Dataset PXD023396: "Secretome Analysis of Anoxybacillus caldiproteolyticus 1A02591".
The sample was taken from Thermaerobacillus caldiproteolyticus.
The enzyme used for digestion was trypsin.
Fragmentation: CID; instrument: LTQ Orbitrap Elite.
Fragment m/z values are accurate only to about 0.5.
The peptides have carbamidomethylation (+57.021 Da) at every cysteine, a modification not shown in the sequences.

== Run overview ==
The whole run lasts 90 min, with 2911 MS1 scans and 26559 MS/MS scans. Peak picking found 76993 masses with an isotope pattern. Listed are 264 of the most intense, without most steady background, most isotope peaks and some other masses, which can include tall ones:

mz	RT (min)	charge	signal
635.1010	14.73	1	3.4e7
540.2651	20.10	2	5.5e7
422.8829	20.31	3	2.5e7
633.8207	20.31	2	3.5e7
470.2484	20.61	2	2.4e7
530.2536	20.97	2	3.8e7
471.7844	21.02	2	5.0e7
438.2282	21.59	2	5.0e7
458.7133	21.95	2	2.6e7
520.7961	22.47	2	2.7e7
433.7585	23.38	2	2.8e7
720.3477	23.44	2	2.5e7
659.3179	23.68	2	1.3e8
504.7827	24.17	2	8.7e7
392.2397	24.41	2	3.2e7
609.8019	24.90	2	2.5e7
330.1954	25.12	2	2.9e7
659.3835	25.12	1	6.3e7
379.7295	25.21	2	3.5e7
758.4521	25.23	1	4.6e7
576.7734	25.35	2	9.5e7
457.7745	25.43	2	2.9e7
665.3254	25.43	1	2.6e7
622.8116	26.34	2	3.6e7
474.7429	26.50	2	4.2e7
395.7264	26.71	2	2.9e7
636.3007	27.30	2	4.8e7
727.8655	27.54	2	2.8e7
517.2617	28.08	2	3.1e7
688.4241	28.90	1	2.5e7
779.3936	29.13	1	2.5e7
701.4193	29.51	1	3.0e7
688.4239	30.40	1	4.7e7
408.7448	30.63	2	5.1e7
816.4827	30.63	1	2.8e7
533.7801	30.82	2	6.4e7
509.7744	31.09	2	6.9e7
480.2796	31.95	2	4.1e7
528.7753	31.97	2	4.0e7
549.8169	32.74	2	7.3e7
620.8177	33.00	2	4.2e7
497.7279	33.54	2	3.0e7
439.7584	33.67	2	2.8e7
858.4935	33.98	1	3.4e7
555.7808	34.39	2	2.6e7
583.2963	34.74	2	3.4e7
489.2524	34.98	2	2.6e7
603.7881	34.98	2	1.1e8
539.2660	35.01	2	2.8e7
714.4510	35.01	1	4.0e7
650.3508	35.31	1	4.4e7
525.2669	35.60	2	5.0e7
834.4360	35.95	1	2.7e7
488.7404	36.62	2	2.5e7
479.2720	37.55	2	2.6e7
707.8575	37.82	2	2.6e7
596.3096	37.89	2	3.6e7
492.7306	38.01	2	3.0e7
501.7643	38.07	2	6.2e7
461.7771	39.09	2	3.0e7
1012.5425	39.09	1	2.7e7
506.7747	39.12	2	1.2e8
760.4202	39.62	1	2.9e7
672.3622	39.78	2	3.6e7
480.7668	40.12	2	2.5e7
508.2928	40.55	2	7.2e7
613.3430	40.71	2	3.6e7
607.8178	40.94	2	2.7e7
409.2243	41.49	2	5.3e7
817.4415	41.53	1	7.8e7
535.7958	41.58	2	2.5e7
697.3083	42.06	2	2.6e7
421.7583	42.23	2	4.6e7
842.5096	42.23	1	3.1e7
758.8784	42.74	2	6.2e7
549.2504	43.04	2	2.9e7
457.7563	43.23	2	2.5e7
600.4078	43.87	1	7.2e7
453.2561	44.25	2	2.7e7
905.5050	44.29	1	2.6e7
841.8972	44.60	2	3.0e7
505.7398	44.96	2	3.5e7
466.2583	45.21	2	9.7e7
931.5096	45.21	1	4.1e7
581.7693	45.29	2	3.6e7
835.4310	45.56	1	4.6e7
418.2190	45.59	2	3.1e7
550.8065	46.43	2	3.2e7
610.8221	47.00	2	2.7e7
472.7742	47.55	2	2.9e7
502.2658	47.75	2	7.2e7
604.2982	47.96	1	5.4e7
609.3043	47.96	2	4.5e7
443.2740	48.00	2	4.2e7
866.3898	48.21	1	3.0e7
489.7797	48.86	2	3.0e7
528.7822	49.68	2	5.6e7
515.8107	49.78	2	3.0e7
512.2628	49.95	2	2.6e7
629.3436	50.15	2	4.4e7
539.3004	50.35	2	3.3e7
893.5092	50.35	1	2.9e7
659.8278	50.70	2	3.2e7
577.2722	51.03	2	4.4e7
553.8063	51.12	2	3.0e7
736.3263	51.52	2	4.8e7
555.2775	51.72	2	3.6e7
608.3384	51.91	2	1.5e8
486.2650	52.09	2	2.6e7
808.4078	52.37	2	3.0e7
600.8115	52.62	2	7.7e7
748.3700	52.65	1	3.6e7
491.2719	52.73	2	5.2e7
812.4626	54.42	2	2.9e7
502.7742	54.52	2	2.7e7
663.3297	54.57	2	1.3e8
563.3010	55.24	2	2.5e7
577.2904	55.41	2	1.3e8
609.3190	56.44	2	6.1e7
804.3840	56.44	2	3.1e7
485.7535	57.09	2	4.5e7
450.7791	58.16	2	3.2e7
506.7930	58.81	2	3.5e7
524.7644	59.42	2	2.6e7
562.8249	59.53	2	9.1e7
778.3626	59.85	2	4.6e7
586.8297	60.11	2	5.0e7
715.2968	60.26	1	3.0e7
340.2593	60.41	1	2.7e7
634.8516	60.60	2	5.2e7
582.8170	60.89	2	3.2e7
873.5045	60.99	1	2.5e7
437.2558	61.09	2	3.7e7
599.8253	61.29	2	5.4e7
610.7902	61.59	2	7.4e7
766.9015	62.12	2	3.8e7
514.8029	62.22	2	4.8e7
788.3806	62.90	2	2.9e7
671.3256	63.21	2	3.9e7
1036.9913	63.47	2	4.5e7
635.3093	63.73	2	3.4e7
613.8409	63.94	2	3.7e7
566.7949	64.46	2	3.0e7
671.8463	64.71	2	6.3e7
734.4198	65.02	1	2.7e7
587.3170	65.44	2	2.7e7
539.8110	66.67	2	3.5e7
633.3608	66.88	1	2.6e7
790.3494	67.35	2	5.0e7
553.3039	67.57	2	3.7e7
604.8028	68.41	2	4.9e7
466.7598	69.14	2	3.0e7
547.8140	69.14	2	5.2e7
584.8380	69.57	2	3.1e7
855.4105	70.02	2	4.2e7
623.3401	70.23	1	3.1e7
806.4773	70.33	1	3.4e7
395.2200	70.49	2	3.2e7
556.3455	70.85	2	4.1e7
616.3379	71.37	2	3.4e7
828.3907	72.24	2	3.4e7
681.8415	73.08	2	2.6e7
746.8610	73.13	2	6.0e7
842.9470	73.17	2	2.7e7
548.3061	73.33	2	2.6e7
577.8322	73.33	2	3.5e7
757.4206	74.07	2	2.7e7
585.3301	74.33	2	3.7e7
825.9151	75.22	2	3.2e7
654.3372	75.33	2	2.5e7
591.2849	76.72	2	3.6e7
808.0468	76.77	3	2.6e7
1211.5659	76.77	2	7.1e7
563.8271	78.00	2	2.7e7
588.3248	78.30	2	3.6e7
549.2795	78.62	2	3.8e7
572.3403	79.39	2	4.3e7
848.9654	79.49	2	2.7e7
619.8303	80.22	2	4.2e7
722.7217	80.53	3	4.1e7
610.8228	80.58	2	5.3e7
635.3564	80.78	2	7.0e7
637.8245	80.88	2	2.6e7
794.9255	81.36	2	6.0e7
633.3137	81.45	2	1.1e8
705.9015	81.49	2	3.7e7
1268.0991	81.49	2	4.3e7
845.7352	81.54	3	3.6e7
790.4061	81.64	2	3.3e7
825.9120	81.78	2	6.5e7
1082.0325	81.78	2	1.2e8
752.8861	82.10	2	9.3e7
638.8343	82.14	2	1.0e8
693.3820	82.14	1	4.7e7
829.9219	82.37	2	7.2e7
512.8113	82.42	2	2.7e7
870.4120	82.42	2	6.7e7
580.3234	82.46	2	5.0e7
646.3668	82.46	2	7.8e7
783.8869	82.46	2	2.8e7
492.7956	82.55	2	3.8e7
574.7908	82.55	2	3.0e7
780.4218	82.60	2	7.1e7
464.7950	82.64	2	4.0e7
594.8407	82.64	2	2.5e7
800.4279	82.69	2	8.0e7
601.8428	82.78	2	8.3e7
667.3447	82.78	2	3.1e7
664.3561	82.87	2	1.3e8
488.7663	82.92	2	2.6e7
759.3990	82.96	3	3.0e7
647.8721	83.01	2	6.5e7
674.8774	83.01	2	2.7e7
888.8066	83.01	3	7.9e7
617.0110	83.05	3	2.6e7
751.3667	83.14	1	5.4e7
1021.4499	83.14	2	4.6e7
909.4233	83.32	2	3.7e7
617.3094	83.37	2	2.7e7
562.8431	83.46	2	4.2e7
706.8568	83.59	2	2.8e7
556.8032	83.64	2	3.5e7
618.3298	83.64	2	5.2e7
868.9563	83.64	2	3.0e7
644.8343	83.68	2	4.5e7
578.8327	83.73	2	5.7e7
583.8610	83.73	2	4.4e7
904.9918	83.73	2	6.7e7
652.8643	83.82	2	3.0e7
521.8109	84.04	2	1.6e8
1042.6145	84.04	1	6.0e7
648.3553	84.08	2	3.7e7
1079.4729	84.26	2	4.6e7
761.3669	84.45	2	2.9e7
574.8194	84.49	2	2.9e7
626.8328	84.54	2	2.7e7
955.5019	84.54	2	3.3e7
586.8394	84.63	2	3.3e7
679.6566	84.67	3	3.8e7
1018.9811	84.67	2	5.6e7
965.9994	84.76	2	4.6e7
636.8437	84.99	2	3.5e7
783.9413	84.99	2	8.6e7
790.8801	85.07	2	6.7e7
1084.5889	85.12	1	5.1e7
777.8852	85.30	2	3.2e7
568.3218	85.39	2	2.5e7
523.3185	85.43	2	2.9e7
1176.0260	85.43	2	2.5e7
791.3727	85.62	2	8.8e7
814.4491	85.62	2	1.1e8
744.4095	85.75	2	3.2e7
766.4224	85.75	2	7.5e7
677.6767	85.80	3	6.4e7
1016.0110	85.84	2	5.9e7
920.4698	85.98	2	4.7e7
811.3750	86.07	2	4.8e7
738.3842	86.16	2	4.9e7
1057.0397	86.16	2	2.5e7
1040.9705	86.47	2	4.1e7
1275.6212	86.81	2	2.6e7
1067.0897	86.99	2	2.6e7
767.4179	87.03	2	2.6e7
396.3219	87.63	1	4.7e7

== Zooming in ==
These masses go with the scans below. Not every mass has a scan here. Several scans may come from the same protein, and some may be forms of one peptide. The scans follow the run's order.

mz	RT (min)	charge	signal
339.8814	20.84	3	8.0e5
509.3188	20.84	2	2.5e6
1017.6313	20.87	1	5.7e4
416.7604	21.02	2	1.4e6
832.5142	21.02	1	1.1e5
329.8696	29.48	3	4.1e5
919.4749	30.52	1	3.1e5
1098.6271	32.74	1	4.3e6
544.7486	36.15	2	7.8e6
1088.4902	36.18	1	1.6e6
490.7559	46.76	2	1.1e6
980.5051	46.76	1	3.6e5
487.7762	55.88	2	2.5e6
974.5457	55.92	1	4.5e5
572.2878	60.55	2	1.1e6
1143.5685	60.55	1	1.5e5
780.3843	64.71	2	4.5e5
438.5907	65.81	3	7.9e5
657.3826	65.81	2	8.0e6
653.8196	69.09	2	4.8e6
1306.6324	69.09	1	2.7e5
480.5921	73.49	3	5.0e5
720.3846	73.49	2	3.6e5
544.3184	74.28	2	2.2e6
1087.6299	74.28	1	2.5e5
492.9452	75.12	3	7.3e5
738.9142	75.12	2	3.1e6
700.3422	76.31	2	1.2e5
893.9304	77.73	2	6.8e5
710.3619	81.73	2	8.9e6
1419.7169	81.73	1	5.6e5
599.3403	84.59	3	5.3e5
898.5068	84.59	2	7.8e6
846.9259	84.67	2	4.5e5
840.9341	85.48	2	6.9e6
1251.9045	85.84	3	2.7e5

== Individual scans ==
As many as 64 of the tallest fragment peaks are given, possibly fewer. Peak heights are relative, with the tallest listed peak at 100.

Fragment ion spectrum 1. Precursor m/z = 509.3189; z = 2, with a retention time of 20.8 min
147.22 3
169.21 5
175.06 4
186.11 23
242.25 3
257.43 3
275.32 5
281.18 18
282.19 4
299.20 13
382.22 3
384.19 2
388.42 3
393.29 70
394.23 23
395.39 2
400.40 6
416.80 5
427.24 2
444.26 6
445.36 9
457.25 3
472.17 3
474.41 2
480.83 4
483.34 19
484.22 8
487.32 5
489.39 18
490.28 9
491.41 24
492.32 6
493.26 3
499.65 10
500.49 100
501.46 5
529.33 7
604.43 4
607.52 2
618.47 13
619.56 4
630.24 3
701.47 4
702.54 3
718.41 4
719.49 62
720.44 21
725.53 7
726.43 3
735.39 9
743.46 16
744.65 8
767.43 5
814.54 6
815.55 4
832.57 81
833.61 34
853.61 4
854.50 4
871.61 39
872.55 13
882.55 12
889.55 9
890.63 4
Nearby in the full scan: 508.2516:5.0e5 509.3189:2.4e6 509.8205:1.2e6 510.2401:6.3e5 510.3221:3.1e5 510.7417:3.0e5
Candidates, best first:
  GKLTETLKK (99%)
Source protein: 3-hydroxybutyryl-CoA dehydrogenase (HNR31_001948, A0A7V9Z755, Thermaerobacillus caldiproteolyticus)
Ion assignments: parent-H2O 2+ (500.49) | y7 (832.57) | y6 (719.49) | b8 (871.61) | y7 M+1 (833.61) | b2 (186.11) | y6 M+1 (720.44) | b3-H2O (281.18) | y4 (489.39) | b7 (743.46) | b8 M+1 (872.55) | y5 (618.47) | b3 (299.20) | b7 M+1 (744.65) | b5 (529.33) | b7-H2O (725.53) | b4 (400.40) | y7-H2O (814.54) | y7 2+ (416.80) | y2 (275.32) | b2-NH3 (169.21) | b8-H2O (853.61) | y6-H2O (701.47) | y8 2+ (480.83) | y5 M+1 (619.56) | b4-H2O (382.22) | y3 (388.42) | y1 (147.22)

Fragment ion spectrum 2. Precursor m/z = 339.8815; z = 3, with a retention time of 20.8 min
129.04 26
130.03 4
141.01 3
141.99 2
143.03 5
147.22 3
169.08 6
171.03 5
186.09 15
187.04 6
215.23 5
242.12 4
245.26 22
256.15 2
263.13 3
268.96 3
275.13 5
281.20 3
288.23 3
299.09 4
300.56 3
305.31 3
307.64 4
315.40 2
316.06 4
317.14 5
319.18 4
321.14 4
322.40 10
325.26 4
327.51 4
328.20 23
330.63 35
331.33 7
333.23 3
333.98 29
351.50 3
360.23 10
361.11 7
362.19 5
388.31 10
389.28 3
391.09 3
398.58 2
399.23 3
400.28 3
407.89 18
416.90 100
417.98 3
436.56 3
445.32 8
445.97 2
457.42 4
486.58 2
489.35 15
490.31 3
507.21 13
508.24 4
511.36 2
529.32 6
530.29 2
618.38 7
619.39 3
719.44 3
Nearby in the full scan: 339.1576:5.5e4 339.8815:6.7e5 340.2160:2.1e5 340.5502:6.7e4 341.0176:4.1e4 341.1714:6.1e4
The same neutral mass as scan 1, at another charge and at about the same time. Recurring here: that scan's b4, b5, y2, y3, y4, y5, y6 and y7 2+.
Candidates, best first:
  GKLTETLKK (99%)
Source protein: 3-hydroxybutyryl-CoA dehydrogenase (HNR31_001948, A0A7V9Z755, Thermaerobacillus caldiproteolyticus)
Ion assignments: y7 2+ (416.90) | parent-H2O 3+ (333.98) | y1-H2O (129.04) | y4 2+ (245.26) | y7-H2O 2+ (407.89) | b2 (186.09) | y4 (489.35) | y6 2+ (360.23) | y3 (388.31) | y5 (618.38) | b5 (529.32) | b2-NH3 (169.08) | y2 (275.13) | b4 (400.28) | b3-H2O (281.20) | y4 M+1 (490.31) | y6 (719.44) | y3 M+1 (389.28) | y5 M+1 (619.39) | b5 M+1 (530.29)

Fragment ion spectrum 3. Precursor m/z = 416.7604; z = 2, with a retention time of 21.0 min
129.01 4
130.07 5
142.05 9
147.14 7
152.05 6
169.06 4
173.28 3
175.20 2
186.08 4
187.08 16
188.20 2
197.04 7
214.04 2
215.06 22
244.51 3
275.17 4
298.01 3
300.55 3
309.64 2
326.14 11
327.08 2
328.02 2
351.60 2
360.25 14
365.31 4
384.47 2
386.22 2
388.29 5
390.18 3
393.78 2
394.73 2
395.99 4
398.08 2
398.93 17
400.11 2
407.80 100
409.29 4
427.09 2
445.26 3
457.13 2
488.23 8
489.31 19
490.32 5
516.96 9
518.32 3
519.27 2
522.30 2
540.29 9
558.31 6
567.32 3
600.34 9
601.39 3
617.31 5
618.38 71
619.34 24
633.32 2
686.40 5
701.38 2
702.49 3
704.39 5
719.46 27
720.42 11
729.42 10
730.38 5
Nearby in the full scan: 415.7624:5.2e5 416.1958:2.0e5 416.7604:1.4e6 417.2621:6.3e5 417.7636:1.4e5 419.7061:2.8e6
Relative to scan 2, this peptide measures about 185.12 Da lighter. The peaks in common include that scan's y2, y3, y4, y5, y6 and y6 2+. Moved by the same mass: that scan's b4 to 215.06 (b2 here).
Candidates, best first:
  LTETLKK (99%)
Source protein: 3-hydroxybutyryl-CoA dehydrogenase (HNR31_001948, A0A7V9Z755, Thermaerobacillus caldiproteolyticus)
Ion assignments: parent-H2O 2+ (407.80) | y5 (618.38) | y6 (719.46) | y5 M+1 (619.34) | b2 (215.06) | y4 (489.31) | a2 (187.08) | y6 2+ (360.25) | y6 M+1 (720.42) | b3-H2O (326.14) | y5-H2O (600.34) | b5-H2O (540.29) | b2-H2O (197.04) | y1 (147.14) | b5 (558.31) | y1-NH3 (130.07) | b6 (686.40) | y3 (388.29) | y4 M+1 (490.32) | y2 (275.17) | b4 (445.26) | y6-H2O (701.38)

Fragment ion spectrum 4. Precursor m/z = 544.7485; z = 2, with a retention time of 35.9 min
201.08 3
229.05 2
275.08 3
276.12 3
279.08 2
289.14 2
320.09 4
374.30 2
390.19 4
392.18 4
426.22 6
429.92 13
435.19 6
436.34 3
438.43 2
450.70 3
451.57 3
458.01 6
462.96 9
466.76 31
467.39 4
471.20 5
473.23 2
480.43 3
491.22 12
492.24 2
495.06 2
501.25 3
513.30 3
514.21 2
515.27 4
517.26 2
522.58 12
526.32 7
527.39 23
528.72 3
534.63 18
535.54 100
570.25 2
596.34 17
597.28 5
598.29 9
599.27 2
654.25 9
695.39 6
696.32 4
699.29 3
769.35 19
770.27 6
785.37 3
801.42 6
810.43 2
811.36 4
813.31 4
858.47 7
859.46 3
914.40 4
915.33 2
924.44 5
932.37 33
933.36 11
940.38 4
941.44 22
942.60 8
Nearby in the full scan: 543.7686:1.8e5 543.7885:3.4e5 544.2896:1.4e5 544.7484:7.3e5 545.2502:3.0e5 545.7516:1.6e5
Candidates, best first:
  GVYDYTNKE (99%)
Source protein: 3-hydroxybutyryl-CoA dehydrogenase (HNR31_001948, A0A7V9Z755, Thermaerobacillus caldiproteolyticus)
Ion assignments: parent-H2O 2+ (535.54) | y7 (932.37) | y7 2+ (466.76) | b8 (941.44) | y6 (769.35) | y4 (491.22) | y7 M+1 (933.36) | b5 (598.29) | y5 (654.25) | b8 M+1 (942.60) | b4 (435.19) | y6 M+1 (770.27) | b8-NH3 (924.44) | b3 (320.09) | b7 (813.31) | y7-H2O (914.40) | y3 (390.19) | a7 (785.37) | y2 (276.12) | b6 (699.29) | y4 M+1 (492.24) | b5 M+1 (599.27) | y4-H2O (473.23) | a5 (570.25)

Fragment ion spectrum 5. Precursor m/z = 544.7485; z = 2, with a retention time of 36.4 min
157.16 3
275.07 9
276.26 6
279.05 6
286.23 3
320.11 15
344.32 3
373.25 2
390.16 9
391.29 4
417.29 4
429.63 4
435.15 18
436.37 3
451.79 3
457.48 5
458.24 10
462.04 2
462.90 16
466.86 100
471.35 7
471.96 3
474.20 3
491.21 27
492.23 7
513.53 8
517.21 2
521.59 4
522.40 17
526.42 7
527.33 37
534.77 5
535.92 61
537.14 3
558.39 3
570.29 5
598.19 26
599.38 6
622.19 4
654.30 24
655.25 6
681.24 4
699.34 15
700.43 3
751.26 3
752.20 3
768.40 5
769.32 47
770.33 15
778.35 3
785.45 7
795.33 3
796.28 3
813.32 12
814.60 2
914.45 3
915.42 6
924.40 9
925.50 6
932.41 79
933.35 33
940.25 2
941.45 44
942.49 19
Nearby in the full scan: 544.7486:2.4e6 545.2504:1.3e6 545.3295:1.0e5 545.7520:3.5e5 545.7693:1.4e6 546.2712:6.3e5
Same precursor as scan 4. Recurring here: scan 4's b7, b8, y3, y4, y5, y6, y7 and y7 2+.
Candidates, best first:
  GVYDYTNKE (99%)
Source protein: 3-hydroxybutyryl-CoA dehydrogenase (HNR31_001948, A0A7V9Z755, Thermaerobacillus caldiproteolyticus)
Ion assignments: y7 2+ (466.86) | y7 (932.41) | parent-H2O 2+ (535.92) | y6 (769.32) | b8 (941.45) | y7 M+1 (933.35) | y4 (491.21) | b5 (598.19) | y5 (654.30) | b8 M+1 (942.49) | b4 (435.15) | b3 (320.11) | y6 M+1 (770.33) | b6 (699.34) | b7 (813.32) | b8-NH3 (924.40) | y3 (390.16) | y4 M+1 (492.23) | y5 M+1 (655.25) | b5 M+1 (599.38) | b8-NH3 M+1 (925.50) | y7-NH3 (915.42) | b6-H2O (681.24) | y6-H2O (751.26) | b7-NH3 (796.28) | y7-H2O (914.45) | b2 (157.16) | b7-H2O (795.33) | b6 M+1 (700.43) | y4-NH3 (474.20) | y3-NH3 (373.25)

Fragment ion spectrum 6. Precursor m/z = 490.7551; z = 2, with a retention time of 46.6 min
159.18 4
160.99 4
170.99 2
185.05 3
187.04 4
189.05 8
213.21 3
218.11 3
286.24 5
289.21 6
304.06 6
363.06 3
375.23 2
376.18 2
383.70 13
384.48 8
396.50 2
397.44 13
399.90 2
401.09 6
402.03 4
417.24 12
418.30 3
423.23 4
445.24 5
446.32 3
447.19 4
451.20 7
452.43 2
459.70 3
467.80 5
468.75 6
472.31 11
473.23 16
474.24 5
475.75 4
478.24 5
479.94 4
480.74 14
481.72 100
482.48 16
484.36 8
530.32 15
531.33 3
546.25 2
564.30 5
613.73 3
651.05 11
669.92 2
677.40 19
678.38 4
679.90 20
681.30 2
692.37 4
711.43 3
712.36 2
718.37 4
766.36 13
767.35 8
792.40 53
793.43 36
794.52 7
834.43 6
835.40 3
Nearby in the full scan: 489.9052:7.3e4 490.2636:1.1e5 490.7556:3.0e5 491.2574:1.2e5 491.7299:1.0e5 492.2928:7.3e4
Candidates, best first:
  STDFIQAAK (99%)
Source protein: 3-hydroxybutyryl-CoA dehydrogenase (HNR31_001948, A0A7V9Z755, Thermaerobacillus caldiproteolyticus)
Ion assignments: parent-H2O 2+ (481.72) | y7 (792.40) | y6 (677.40) | y5 (530.32) | y4 (417.24) | b2 (189.05) | b4 (451.20) | b8 (834.43) | y3 (289.21) | b3 (304.06) | b5 (564.30) | y6 M+1 (678.38) | a4 (423.23) | b6 (692.37) | a2 (160.99) | y5 M+1 (531.33) | y2 (218.11) | y4 M+1 (418.30) | b8 M+1 (835.40) | b5-H2O (546.25) | b2-H2O (170.99)

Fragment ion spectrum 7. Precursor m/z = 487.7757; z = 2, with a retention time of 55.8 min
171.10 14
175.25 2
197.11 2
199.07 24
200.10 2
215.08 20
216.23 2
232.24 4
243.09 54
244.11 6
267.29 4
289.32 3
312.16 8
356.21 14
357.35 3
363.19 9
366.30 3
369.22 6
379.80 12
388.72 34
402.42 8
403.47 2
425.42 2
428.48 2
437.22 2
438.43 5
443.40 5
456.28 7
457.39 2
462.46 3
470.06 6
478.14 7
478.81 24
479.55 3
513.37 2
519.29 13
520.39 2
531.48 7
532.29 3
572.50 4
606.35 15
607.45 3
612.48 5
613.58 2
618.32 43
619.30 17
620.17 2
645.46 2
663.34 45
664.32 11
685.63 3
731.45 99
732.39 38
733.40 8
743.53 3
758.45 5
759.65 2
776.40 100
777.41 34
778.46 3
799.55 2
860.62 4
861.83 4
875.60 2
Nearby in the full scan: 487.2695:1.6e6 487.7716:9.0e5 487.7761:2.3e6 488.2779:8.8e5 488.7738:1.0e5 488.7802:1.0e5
Candidates, best first:
  VVIGSGVMGR (99%)
Source protein: 3-hydroxybutyryl-CoA dehydrogenase (HNR31_001948, A0A7V9Z755, Thermaerobacillus caldiproteolyticus)
Ion assignments: y8 (776.40) | y7 (663.34) | y8 2+ (388.72) | y8 M+1 (777.41) | parent-H2O 2+ (478.81) | b2 (199.07) | y2-NH3 (215.08) | y6 (606.35) | a2 (171.10) | y5 (519.29) | y8-H2O 2+ (379.80) | y7 M+1 (664.32) | y3 (363.19) | b3 (312.16) | b5 (456.28) | b4 (369.22) | b7 (612.48) | y8-H2O (758.45) | y2 (232.24) | b8 (743.53) | y6 M+1 (607.45) | y5 M+1 (520.39) | b7 M+1 (613.58) | b5 M+1 (457.39) | b6 (513.37)

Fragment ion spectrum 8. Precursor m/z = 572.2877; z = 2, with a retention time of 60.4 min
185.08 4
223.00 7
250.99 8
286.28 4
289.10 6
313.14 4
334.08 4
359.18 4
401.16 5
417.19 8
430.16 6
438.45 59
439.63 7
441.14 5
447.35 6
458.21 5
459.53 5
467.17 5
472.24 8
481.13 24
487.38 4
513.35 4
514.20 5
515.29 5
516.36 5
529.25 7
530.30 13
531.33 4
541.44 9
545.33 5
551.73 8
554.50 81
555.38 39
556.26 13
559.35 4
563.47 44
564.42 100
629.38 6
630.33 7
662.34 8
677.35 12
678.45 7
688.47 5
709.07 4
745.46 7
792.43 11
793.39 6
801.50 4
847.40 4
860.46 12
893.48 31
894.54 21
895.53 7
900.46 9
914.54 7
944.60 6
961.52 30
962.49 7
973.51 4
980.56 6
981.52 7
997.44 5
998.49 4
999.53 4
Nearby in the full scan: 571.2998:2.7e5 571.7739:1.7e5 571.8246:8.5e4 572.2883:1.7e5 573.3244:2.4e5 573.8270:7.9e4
Relative to scan 6, this peptide measures about 163.07 Da heavier. Recurring here: that scan's y3, y4, y5, y6 and y7. Shifted by that mass: that scan's b3 to 467.17 (b4 here), b8 to 997.44 (b9 here).
Candidates, best first:
  YSTDFIQAAK (99%)
Source protein: 3-hydroxybutyryl-CoA dehydrogenase (HNR31_001948, A0A7V9Z755, Thermaerobacillus caldiproteolyticus)
Ion assignments: y8-H2O 2+ (438.45) | parent-H2O 2+ (563.47) | y8 (893.48) | y8 M+1 (894.54) | y5 (530.30) | y6 (677.35) | y7 (792.43) | y4 (417.19) | b2 (250.99) | a2 (223.00) | y6 M+1 (678.45) | y7 M+1 (793.39) | y3 (289.10) | y9 (980.56) | b4 (467.17) | b9 (997.44) | y5 M+1 (531.33) | b3-H2O (334.08) | y5-NH3 (513.35)

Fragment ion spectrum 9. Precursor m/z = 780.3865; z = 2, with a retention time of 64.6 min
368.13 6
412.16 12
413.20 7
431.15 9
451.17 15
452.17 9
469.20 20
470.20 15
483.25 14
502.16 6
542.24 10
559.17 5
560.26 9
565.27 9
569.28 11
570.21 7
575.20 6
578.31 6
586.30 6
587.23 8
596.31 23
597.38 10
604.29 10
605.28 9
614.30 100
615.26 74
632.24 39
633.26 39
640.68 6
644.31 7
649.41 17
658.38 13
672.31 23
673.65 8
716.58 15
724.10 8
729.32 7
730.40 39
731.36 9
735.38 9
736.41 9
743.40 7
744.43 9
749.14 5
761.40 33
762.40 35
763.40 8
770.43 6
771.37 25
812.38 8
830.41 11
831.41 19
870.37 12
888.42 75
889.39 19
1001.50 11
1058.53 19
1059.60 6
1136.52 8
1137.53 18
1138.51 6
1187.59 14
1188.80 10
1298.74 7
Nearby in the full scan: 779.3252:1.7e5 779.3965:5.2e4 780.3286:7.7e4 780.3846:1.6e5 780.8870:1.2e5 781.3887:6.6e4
Candidates, best first:
  MLQEGIGTPEEIDK (99%)
Source protein: 3-hydroxybutyryl-CoA dehydrogenase (HNR31_001948, A0A7V9Z755, Thermaerobacillus caldiproteolyticus)
Ion assignments: y8 (888.42) | y6 (730.40) | parent-H2O 2+ (771.37) | b6 (672.31) | y8 M+1 (889.39) | y7 (831.41) | y10 (1058.53) | y11 (1187.59) | y12 2+ (658.38) | y8-H2O (870.37) | y9 (1001.50) | b8 (830.41) | b5-NH3 (542.24) | y6 M+1 (731.36) | b8-H2O (812.38) | a6 (644.31) | b7 (729.32) | b4 (502.16) | y10 M+1 (1059.60) | b5 (559.17)

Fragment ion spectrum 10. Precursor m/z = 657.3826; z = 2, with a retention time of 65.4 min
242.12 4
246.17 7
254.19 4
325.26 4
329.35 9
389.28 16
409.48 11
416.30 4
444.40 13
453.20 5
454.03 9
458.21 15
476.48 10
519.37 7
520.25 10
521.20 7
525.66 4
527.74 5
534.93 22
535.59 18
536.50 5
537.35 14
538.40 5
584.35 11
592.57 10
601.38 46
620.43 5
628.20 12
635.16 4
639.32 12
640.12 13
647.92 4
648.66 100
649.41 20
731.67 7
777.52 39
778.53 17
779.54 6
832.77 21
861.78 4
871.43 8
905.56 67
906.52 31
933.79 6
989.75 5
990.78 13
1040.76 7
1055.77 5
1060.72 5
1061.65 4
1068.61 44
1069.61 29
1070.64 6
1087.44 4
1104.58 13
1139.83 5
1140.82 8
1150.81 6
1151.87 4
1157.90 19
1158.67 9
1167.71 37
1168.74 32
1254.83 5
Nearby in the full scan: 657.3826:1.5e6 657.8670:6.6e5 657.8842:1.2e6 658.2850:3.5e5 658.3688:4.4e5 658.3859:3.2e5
Candidates, best first:
  RPAPLLEQYVK (99%)
Source protein: 3-hydroxybutyryl-CoA dehydrogenase (HNR31_001948, A0A7V9Z755, Thermaerobacillus caldiproteolyticus)
Ion assignments: parent-H2O 2+ (648.66) | b8 (905.56) | b9 (1068.61) | b7 (777.52) | b10 (1167.71) | b10 M+1 (1168.74) | b8 M+1 (906.52) | b9 M+1 (1069.61) | b9 2+ (534.93) | y10 (1157.90) | b7 M+1 (778.53) | b7 2+ (389.28) | y4 (537.35) | b10 2+ (584.35) | y3 (409.48) | y4-NH3 (520.25) | y4-H2O (519.37) | y2 (246.17) | b10-NH3 (1150.81) | a6 (620.43) | y8 (989.75) | y9 (1060.72) | y4 M+1 (538.40) | b2 (254.19) | b10-NH3 M+1 (1151.87) | b3 (325.26) | y9 M+1 (1061.65)

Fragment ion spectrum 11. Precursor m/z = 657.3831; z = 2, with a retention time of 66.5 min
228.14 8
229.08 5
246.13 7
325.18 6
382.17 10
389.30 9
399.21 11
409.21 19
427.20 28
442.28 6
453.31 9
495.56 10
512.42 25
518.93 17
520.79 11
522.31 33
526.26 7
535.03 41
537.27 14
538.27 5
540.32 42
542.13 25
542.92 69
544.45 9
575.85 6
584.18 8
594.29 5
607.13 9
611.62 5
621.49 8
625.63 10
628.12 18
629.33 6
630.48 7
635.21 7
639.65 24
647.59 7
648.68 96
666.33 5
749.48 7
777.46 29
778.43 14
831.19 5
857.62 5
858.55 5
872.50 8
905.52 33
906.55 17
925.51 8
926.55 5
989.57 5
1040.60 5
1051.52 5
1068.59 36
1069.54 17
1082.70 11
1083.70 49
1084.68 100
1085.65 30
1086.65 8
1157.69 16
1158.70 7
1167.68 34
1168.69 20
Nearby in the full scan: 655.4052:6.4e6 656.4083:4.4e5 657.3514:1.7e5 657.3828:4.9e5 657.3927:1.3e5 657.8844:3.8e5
The same precursor as scan 10. Recurring here: scan 10's b9, b9 2+, b10, y2, y3, y4, y8 and y10.
Candidates, best first:
  RPAPLLEQYVK (99%)
Source protein: 3-hydroxybutyryl-CoA dehydrogenase (HNR31_001948, A0A7V9Z755, Thermaerobacillus caldiproteolyticus)
Ion assignments: parent-H2O 2+ (648.68) | b9 2+ (535.03) | b9 (1068.59) | b10 (1167.68) | b8 (905.52) | b7 (777.46) | b10 M+1 (1168.69) | y3 (409.21) | b8 M+1 (906.55) | b9 M+1 (1069.54) | y10 (1157.69) | y4 (537.27) | b7 M+1 (778.43) | y8 2+ (495.56) | b8 2+ (453.31) | b7 2+ (389.30) | y2-H2O (228.14) | y10 M+1 (1158.70) | b6-H2O (630.48) | a7 (749.48) | y2 (246.13) | b3 (325.18) | y4 M+1 (538.27) | a9 (1040.60) | y5 (666.33) | b9-NH3 (1051.52) | y8 (989.57)

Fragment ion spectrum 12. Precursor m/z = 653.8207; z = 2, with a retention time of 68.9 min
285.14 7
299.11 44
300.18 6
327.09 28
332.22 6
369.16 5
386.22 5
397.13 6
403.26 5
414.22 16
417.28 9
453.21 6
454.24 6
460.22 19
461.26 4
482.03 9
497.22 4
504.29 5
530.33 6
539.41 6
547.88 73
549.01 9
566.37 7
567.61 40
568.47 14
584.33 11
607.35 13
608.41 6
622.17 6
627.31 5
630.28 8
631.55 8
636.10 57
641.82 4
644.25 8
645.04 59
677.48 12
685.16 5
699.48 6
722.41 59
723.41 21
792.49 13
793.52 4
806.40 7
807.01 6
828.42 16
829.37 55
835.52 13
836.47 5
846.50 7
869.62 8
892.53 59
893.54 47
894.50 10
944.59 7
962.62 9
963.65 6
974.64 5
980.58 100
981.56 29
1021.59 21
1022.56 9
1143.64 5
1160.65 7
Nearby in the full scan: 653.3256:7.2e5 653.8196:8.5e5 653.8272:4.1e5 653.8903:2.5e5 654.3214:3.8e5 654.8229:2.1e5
Compared with scan 8, this peptide measures about 163.07 Da heavier. The peaks in common include that scan's y4, y5, y6, y7, y8 and y9. Shifted by that mass: scan 8's b2 to 414.22 (b3 here), b4 to 630.28 (b5 here), b9 to 1160.65 (b10 here).
Candidates, best first:
  YYSTDFIQAAK (98%)
Source protein: 3-hydroxybutyryl-CoA dehydrogenase (HNR31_001948, A0A7V9Z755, Thermaerobacillus caldiproteolyticus)
Ion assignments: y9 (980.58) | parent-H2O 2+ (645.04) | y8 (893.54) | a2 (299.11) | y9 M+1 (981.56) | b2 (327.09) | b3 (414.22) | y7 (792.49) | y6 (677.48) | y8 M+1 (894.50) | y9-H2O (962.62) | y4 (417.28) | y9-H2O 2+ (482.03) | b5 (630.28) | b10 (1160.65) | y5 (530.33) | y9-H2O M+1 (963.65) | a3 (386.22) | y7 M+1 (793.52) | b4-H2O (497.22)

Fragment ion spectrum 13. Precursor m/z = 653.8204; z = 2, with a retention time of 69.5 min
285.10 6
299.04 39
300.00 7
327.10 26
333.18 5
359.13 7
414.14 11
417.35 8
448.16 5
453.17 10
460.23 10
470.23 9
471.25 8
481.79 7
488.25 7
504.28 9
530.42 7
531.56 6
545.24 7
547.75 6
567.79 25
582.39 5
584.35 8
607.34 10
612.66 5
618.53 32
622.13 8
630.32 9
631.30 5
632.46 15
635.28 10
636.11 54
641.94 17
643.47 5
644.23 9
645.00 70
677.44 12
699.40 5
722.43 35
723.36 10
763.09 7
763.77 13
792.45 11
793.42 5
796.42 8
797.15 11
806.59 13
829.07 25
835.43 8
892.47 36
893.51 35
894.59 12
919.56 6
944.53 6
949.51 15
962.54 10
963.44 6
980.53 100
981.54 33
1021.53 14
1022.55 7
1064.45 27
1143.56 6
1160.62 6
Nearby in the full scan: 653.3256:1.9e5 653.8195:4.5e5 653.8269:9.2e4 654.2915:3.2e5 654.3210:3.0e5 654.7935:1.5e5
Same precursor as scan 12. The peaks in common include scan 12's b5, b10, y4, y5, y6, y7, y8 and y9.
Candidates, best first:
  YYSTDFIQAAK (99%)
Source protein: 3-hydroxybutyryl-CoA dehydrogenase (HNR31_001948, A0A7V9Z755, Thermaerobacillus caldiproteolyticus)
Ion assignments: y9 (980.53) | parent-H2O 2+ (645.00) | a2 (299.04) | y8 (893.51) | y9 M+1 (981.54) | b2 (327.10) | y6 (677.44) | y8 M+1 (894.59) | b3 (414.14) | y7 (792.45) | y9-H2O (962.54) | b5 (630.32) | y4 (417.35) | y9-H2O 2+ (481.79) | y5 (530.42) | b10 (1160.62) | y7 M+1 (793.42)

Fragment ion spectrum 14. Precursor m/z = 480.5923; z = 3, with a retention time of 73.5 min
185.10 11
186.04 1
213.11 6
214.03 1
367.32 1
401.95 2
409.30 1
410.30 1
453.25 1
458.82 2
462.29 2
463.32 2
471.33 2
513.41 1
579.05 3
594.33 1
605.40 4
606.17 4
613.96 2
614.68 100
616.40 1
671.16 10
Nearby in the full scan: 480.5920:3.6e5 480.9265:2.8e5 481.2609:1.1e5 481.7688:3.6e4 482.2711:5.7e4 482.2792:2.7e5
Candidates, best first:
  VIAMHFFNPVHK (90%)
Source protein: 3-hydroxybutyryl-CoA dehydrogenase (HNR31_001948, A0A7V9Z755, Thermaerobacillus caldiproteolyticus)
Ion assignments: y10 2+ (614.68) | a2 (185.10) | y11 2+ (671.16) | b2 (213.11) | y10-H2O 2+ (605.40) | y4-NH3 (463.32) | y4-H2O (462.29)

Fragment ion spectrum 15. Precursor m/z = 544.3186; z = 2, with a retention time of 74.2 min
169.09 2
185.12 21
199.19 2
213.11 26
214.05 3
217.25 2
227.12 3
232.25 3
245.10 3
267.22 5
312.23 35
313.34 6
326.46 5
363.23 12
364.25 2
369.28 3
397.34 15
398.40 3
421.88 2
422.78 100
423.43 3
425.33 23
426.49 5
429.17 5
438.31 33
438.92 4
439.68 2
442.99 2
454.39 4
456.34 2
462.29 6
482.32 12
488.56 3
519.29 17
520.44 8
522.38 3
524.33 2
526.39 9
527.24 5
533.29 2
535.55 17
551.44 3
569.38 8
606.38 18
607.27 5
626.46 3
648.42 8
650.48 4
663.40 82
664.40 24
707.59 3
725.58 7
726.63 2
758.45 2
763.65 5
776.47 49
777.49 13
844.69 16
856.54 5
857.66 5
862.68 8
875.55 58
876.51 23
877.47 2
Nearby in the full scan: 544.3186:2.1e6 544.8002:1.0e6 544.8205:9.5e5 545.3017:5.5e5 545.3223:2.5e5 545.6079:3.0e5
Against scan 7, this peptide measures about 113.09 Da heavier. Shared peaks include scan 7's y2, y3, y5, y6, y7 and y8. Shifted by that mass: scan 7's b2 to 312.23 (b3 here), b3 to 425.33 (b4 here), b4 to 482.32 (b5 here), b5 to 569.38 (b6 here), b6 to 626.46 (b7 here).
Candidates, best first:
  IVVIGSGVMGR (99%)
Source protein: 3-hydroxybutyryl-CoA dehydrogenase (HNR31_001948, A0A7V9Z755, Thermaerobacillus caldiproteolyticus)
Ion assignments: y7 (663.40) | y9 (875.55) | y8 (776.47) | b3 (312.23) | y9 2+ (438.31) | b2 (213.11) | y7 M+1 (664.40) | b4 (425.33) | y9 M+1 (876.51) | a2 (185.12) | y6 (606.38) | y5 (519.29) | parent-H2O 2+ (535.55) | a4 (397.34) | y8 M+1 (777.49) | y3 (363.23) | b5 (482.32) | b6 (569.38) | b8 (725.58) | y4 (462.29) | b9 (856.54) | b4 M+1 (426.49) | y6 M+1 (607.27) | a5 (454.39) | b6-H2O (551.44) | y2 (232.25) | b7 (626.46) | b8 M+1 (726.63) | y8-H2O (758.45) | y3 M+1 (364.25)

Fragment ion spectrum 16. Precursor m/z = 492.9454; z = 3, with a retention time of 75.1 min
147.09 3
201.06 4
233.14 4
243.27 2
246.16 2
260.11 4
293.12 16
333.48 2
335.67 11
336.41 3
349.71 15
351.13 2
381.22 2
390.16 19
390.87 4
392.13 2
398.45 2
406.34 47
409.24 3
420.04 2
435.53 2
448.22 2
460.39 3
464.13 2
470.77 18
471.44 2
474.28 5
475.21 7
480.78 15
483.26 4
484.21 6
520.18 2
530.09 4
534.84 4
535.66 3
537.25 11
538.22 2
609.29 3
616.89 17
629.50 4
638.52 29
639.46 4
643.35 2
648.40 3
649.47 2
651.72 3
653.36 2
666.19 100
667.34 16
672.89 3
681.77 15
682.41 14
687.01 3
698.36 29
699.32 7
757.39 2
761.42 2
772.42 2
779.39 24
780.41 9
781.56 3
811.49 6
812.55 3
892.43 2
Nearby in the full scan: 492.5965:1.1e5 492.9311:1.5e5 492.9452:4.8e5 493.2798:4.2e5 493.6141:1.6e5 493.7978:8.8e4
Compared with scan 11, this peptide measures about 163.06 Da heavier. Recurring here: scan 11's y2, y3 and y4. Moved by the same mass, divided by the ion's charge: that scan's b7 2+ to 470.77 (b8 2+ here), b8 2+ to 534.84 (b9 2+ here).
Candidates, best first:
  YRPAPLLEQYVK (99%)
Source protein: 3-hydroxybutyryl-CoA dehydrogenase (HNR31_001948, A0A7V9Z755, Thermaerobacillus caldiproteolyticus)
Ion assignments: y5 or b11 2+ (666.19) | b7 2+ (406.34) | b6 (698.36) | y6 (779.39) | y6 2+ (390.16) | b8 2+ (470.77) | b5 2+ (293.12) | b6 2+ (349.71) | y4 (537.25) | y6 M+1 (780.41) | b6 M+1 (699.32) | b7 (811.49) | b9 2+ (534.84) | y3 (409.24) | b7 M+1 (812.55) | y1 (147.09) | y2 (246.16) | y4 M+1 (538.22) | y7 (892.43)

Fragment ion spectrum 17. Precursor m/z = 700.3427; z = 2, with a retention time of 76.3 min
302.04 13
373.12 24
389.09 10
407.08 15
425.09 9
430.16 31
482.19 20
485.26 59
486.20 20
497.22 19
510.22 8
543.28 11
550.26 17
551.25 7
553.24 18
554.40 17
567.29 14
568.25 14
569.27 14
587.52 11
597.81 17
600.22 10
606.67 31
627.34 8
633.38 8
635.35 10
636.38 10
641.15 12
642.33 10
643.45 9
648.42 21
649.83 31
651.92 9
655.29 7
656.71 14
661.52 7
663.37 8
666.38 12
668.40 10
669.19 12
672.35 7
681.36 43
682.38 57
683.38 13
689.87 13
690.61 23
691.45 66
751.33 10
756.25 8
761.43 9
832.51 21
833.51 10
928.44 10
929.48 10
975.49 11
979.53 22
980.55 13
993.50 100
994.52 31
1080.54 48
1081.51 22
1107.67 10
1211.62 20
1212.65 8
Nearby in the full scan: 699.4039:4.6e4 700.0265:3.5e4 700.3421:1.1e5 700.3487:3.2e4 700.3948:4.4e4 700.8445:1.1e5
Candidates, best first:
  STMSPTEIASFTK (99%)
Source protein: 3-hydroxybutyryl-CoA dehydrogenase (HNR31_001948, A0A7V9Z755, Thermaerobacillus caldiproteolyticus)
Ion assignments: y9 (993.50) | parent-H2O 2+ (691.45) | y10 (1080.54) | y9 M+1 (994.52) | y11 2+ (606.67) | y10 M+1 (1081.51) | y4 (482.19) | y11 (1211.62) | y9 2+ (497.22) | y5 (553.24) | b4 (407.08) | b3-H2O (302.04) | y6 (666.38) | y9-H2O (975.49) | b4-H2O (389.09) | y11 M+1 (1212.65)

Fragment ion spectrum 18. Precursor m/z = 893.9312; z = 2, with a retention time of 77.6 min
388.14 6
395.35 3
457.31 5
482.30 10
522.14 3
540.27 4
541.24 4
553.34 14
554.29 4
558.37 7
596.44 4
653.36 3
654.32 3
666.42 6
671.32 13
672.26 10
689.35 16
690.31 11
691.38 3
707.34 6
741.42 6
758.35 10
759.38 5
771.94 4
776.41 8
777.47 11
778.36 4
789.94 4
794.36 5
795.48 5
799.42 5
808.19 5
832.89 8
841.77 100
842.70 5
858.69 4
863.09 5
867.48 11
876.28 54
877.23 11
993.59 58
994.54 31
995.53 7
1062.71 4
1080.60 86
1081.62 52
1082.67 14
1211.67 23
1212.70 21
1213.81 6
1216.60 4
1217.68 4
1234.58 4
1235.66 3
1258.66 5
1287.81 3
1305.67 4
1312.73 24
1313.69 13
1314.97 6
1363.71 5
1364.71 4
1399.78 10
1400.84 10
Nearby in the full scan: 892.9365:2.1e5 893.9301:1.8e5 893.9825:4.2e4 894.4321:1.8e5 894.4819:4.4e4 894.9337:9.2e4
Relative to scan 17, this peptide measures about 387.18 Da heavier. Recurring here: scan 17's y4, y5, y6, y9, y10 and y11. Shifted by that mass: that scan's b4 to 794.36 (b8 here).
Candidates, best first:
  ATNTSTMSPTEIASFTK (99%)
Source protein: 3-hydroxybutyryl-CoA dehydrogenase (HNR31_001948, A0A7V9Z755, Thermaerobacillus caldiproteolyticus)
Ion assignments: y10 (1080.60) | y9 (993.59) | y10 M+1 (1081.62) | y9 M+1 (994.54) | y12 (1312.73) | y11 (1211.67) | y11 M+1 (1212.70) | b7-H2O (689.35) | y5 (553.34) | y12 M+1 (1313.69) | y7-H2O (777.47) | y13 M+1 (1400.84) | y13 (1399.78) | y4 (482.30) | b8-H2O (776.41) | b6-H2O (558.37) | y6 (666.42) | b7 (707.34) | b4 (388.14) | b5-H2O (457.31) | b8 (794.36) | y7 (795.48) | b12-NH3 (1217.68) | b12 (1234.58) | b13 (1305.67) | b12-H2O (1216.60) | y5 M+1 (554.29) | b12 M+1 (1235.66) | y3 (395.35)

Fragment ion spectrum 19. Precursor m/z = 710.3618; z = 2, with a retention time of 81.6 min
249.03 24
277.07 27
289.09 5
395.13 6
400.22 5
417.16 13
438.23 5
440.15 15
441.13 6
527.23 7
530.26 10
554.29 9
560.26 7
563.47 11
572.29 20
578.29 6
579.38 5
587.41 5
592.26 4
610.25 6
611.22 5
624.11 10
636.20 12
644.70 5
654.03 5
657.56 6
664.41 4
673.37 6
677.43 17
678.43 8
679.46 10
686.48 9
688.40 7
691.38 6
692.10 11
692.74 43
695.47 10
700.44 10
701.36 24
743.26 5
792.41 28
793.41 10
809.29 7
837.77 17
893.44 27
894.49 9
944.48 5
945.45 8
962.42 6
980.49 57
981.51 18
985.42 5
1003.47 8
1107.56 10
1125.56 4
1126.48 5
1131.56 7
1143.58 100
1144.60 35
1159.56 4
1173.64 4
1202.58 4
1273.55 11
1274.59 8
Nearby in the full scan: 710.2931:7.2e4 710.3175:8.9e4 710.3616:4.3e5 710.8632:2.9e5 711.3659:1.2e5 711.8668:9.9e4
Compared with scan 12, the neutral mass is about 113.08 Da heavier. Recurring here: that scan's y4, y5, y6, y7, y8 and y9. Moved by the same mass: that scan's b2 to 440.15 (b3 here), b3 to 527.23 (b4 here), b5 to 743.26 (b6 here), b10 to 1273.55 (b11 here).
Candidates, best first:
  LYYSTDFIQAAK (99%)
Source protein: 3-hydroxybutyryl-CoA dehydrogenase (HNR31_001948, A0A7V9Z755, Thermaerobacillus caldiproteolyticus)
Ion assignments: y10 (1143.58) | y9 (980.49) | y10 M+1 (1144.60) | y7 (792.41) | y8 (893.44) | b2 (277.07) | a2 (249.03) | parent-H2O 2+ (701.36) | y10 2+ (572.29) | y9 M+1 (981.51) | y6 (677.43) | b3 (440.15) | y4 (417.16) | b11 (1273.55) | y10-H2O 2+ (563.47) | y5 (530.26) | y7 M+1 (793.41) | y8 M+1 (894.49) | y6 M+1 (678.43) | b8 (1003.47) | b11 M+1 (1274.59) | b9 (1131.56) | b4 (527.23) | b3 M+1 (441.13) | y9-H2O (962.42) | b5-H2O (610.25) | b8-H2O (985.42) | y3 (289.09) | y11 2+ (654.03) | y4-NH3 (400.22) | y10-NH3 (1126.48) | b6 (743.26) | b10 (1202.58) | y10-H2O (1125.56)

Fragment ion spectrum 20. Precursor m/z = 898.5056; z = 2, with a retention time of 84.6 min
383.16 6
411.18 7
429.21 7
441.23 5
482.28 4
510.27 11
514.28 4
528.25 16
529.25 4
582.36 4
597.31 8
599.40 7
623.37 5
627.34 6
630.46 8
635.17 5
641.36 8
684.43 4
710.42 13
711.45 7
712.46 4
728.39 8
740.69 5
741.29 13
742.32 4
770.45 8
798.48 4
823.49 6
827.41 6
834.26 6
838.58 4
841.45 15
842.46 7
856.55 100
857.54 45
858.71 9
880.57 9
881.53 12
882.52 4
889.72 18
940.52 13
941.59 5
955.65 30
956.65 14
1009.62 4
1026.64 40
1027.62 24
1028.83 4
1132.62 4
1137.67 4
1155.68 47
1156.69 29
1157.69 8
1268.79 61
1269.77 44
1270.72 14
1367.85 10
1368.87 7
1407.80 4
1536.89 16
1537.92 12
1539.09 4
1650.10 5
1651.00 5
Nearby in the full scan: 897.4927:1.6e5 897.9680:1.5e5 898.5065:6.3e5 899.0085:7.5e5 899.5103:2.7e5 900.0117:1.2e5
Candidates, best first:
  EADLVIEAVPEKLEIK (99%)
Source protein: 3-hydroxybutyryl-CoA dehydrogenase (HNR31_001948, A0A7V9Z755, Thermaerobacillus caldiproteolyticus)
Ion assignments: y7 (856.55) | y11 (1268.79) | y10 (1155.68) | y7 M+1 (857.54) | y11 M+1 (1269.77) | y9 (1026.64) | y8 (955.65) | y10 M+1 (1156.69) | y9 M+1 (1027.62) | parent-H2O 2+ (889.72) | b5 (528.25) | b14 (1536.89) | b8 (841.45) | y8 M+1 (956.65) | y13 2+ (741.29) | b9 (940.52) | b14 M+1 (1537.92) | b5-H2O (510.27) | y12 (1367.85) | b6 (641.36) | b7 (770.45) | y5 (630.46) | b4-H2O (411.18) | b8 M+1 (842.46) | y12 M+1 (1368.87) | b4 (429.21) | b8-H2O (823.49) | b6-H2O (623.37) | b9 M+1 (941.59) | y10-H2O (1137.67) | y12 2+ (684.43) | y14 2+ (798.48) | y7-H2O (838.58) | b5 M+1 (529.25) | b13 (1407.80)

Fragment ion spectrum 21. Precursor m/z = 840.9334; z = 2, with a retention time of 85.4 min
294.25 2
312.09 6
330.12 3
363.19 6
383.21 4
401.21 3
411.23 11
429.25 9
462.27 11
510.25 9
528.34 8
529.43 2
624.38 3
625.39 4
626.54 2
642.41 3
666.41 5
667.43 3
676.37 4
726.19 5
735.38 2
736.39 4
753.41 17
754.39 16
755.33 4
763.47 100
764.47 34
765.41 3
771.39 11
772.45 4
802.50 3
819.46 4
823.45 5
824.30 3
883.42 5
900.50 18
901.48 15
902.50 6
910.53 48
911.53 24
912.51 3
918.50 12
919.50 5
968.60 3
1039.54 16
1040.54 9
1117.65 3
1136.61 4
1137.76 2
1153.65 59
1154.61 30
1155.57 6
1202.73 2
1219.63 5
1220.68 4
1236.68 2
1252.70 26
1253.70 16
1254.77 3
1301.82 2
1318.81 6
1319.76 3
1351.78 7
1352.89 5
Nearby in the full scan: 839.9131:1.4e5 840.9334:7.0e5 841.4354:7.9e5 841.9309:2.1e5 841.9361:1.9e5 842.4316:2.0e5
Candidates, best first:
  ETVVVNEFPGFVTSR (99%)
Source protein: 3-hydroxybutyryl-CoA dehydrogenase (HNR31_001948, A0A7V9Z755, Thermaerobacillus caldiproteolyticus)
Ion assignments: y7 (763.47) | y10 (1153.65) | y8 (910.53) | y7 M+1 (764.47) | y10 M+1 (1154.61) | y11 (1252.70) | y8 M+1 (911.53) | b8-H2O (900.50) | b7-H2O (753.41) | y11 M+1 (1253.70) | y9 (1039.54) | b8 (918.50) | y4 (462.27) | b7 (771.39) | b4-H2O (411.23) | b5-H2O (510.25) | b4 (429.25) | y9 M+1 (1040.54) | b5 (528.34) | y12 (1351.78) | y3 (363.19) | b12 (1318.81) | b8 M+1 (919.50) | b11 (1219.63) | y6 (666.41) | y12 M+1 (1352.89) | b11 M+1 (1220.68) | b6-NH3 (625.39) | b7 M+1 (772.45) | y10-NH3 (1136.61) | y12 2+ (676.37) | b12 M+1 (1319.76) | b3 (330.12) | a4 (401.21) | b6 (642.41) | b6-H2O (624.38) | y6 M+1 (667.43) | b5 M+1 (529.43) | y10-NH3 M+1 (1137.76)

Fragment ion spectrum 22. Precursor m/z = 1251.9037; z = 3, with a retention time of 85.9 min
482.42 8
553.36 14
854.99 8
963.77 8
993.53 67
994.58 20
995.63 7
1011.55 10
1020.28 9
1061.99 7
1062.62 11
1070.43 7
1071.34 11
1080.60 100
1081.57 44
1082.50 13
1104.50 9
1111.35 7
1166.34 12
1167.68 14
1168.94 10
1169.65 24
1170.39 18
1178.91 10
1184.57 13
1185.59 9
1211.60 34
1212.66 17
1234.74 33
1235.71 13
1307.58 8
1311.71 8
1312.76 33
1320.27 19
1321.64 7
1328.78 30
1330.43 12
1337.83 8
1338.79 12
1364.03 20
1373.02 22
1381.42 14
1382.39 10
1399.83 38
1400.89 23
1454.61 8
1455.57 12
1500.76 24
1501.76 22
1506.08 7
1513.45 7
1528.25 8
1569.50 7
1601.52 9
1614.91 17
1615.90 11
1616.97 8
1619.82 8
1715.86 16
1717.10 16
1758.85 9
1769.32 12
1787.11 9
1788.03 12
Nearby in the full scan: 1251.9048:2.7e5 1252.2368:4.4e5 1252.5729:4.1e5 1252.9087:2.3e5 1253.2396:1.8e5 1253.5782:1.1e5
Against scan 18, the neutral mass is about 1966.84 Da heavier. Recurring here: that scan's y4, y5, y9, y10, y11, y12 and y13.
Candidates, best first:
  QIFETIDEHAPESCYFATNTSTMSPTEIASFTK (90%)
Source protein: 3-hydroxybutyryl-CoA dehydrogenase (HNR31_001948, A0A7V9Z755, Thermaerobacillus caldiproteolyticus)
Ion assignments: y10 (1080.60) | y9 (993.53) | y10 M+1 (1081.57) | y13 (1399.83) | y11 (1211.60) | y12 (1312.76) | b23-H2O 2+ (1328.78) | y14 (1500.76) | y13 M+1 (1400.89) | y14 M+1 (1501.76) | y9 M+1 (994.58) | y15 (1614.91) | y11 M+1 (1212.66) | y16 (1715.86) | y5 (553.36) | b24 2+ (1381.42) | b10 (1184.57) | y15 M+1 (1615.90) | y10-H2O (1062.62) | b10 M+1 (1185.59) | b28 2+ (1601.52) | b17 2+ (1020.28) | y26 2+ (1454.61) | b23 2+ (1337.83) | y4 (482.42) | b18 2+ (1070.43)

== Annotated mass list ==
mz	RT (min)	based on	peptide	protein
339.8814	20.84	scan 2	GKLTETLKK	3-hydroxybutyryl-CoA dehydrogenase (A0A7V9Z755)
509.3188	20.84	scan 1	GKLTETLKK	3-hydroxybutyryl-CoA dehydrogenase (A0A7V9Z755)
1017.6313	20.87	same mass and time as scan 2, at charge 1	GKLTETLKK	3-hydroxybutyryl-CoA dehydrogenase (A0A7V9Z755)
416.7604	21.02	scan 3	LTETLKK	3-hydroxybutyryl-CoA dehydrogenase (A0A7V9Z755)
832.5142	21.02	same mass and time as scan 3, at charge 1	LTETLKK	3-hydroxybutyryl-CoA dehydrogenase (A0A7V9Z755)
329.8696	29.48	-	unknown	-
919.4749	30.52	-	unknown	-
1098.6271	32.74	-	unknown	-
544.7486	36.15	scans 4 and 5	GVYDYTNKE	3-hydroxybutyryl-CoA dehydrogenase (A0A7V9Z755)
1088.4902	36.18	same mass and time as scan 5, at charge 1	GVYDYTNKE	3-hydroxybutyryl-CoA dehydrogenase (A0A7V9Z755)
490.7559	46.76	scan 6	STDFIQAAK	3-hydroxybutyryl-CoA dehydrogenase (A0A7V9Z755)
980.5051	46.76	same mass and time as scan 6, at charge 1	STDFIQAAK	3-hydroxybutyryl-CoA dehydrogenase (A0A7V9Z755)
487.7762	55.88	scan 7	VVIGSGVMGR	3-hydroxybutyryl-CoA dehydrogenase (A0A7V9Z755)
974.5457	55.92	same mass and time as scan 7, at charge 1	VVIGSGVMGR	3-hydroxybutyryl-CoA dehydrogenase (A0A7V9Z755)
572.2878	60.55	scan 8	YSTDFIQAAK	3-hydroxybutyryl-CoA dehydrogenase (A0A7V9Z755)
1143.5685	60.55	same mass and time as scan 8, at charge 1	YSTDFIQAAK	3-hydroxybutyryl-CoA dehydrogenase (A0A7V9Z755)
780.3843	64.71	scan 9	MLQEGIGTPEEIDK	3-hydroxybutyryl-CoA dehydrogenase (A0A7V9Z755)
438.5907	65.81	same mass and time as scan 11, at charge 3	RPAPLLEQYVK	3-hydroxybutyryl-CoA dehydrogenase (A0A7V9Z755)
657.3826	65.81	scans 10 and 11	RPAPLLEQYVK	3-hydroxybutyryl-CoA dehydrogenase (A0A7V9Z755)
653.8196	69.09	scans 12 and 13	YYSTDFIQAAK	3-hydroxybutyryl-CoA dehydrogenase (A0A7V9Z755)
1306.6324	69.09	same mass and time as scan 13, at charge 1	YYSTDFIQAAK	3-hydroxybutyryl-CoA dehydrogenase (A0A7V9Z755)
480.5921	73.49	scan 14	VIAMHFFNPVHK	3-hydroxybutyryl-CoA dehydrogenase (A0A7V9Z755)
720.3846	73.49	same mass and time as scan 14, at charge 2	VIAMHFFNPVHK	3-hydroxybutyryl-CoA dehydrogenase (A0A7V9Z755)
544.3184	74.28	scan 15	IVVIGSGVMGR	3-hydroxybutyryl-CoA dehydrogenase (A0A7V9Z755)
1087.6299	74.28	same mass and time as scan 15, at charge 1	IVVIGSGVMGR	3-hydroxybutyryl-CoA dehydrogenase (A0A7V9Z755)
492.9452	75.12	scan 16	YRPAPLLEQYVK	3-hydroxybutyryl-CoA dehydrogenase (A0A7V9Z755)
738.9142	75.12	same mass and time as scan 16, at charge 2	YRPAPLLEQYVK	3-hydroxybutyryl-CoA dehydrogenase (A0A7V9Z755)
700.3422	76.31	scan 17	STMSPTEIASFTK	3-hydroxybutyryl-CoA dehydrogenase (A0A7V9Z755)
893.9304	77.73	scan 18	ATNTSTMSPTEIASFTK	3-hydroxybutyryl-CoA dehydrogenase (A0A7V9Z755)
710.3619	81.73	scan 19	LYYSTDFIQAAK	3-hydroxybutyryl-CoA dehydrogenase (A0A7V9Z755)
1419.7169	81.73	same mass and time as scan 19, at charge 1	LYYSTDFIQAAK	3-hydroxybutyryl-CoA dehydrogenase (A0A7V9Z755)
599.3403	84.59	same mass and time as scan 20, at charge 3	EADLVIEAVPEKLEIK	3-hydroxybutyryl-CoA dehydrogenase (A0A7V9Z755)
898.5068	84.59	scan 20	EADLVIEAVPEKLEIK	3-hydroxybutyryl-CoA dehydrogenase (A0A7V9Z755)
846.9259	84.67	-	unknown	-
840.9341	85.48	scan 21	ETVVVNEFPGFVTSR	3-hydroxybutyryl-CoA dehydrogenase (A0A7V9Z755)
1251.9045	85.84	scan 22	QIFETIDEHAPESCYFATNTSTMSPTEIASFTK	3-hydroxybutyryl-CoA dehydrogenase (A0A7V9Z755)

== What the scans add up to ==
- Scans 1, 2, 3, 4, 5, 6, 7, 8, 9, 10, 11, 12, 13, 14, 15, 16, 17, 18, 19, 20, 21 and 22: 18 peptides of 3-hydroxybutyryl-CoA dehydrogenase (HNR31_001948, A0A7V9Z755, Thermaerobacillus caldiproteolyticus). These scans cover residues 5-15, 56-64, 70-97, 99-131, 136-147, 177-191, 203-216, 255-266 and 277-285 of its 285 residues.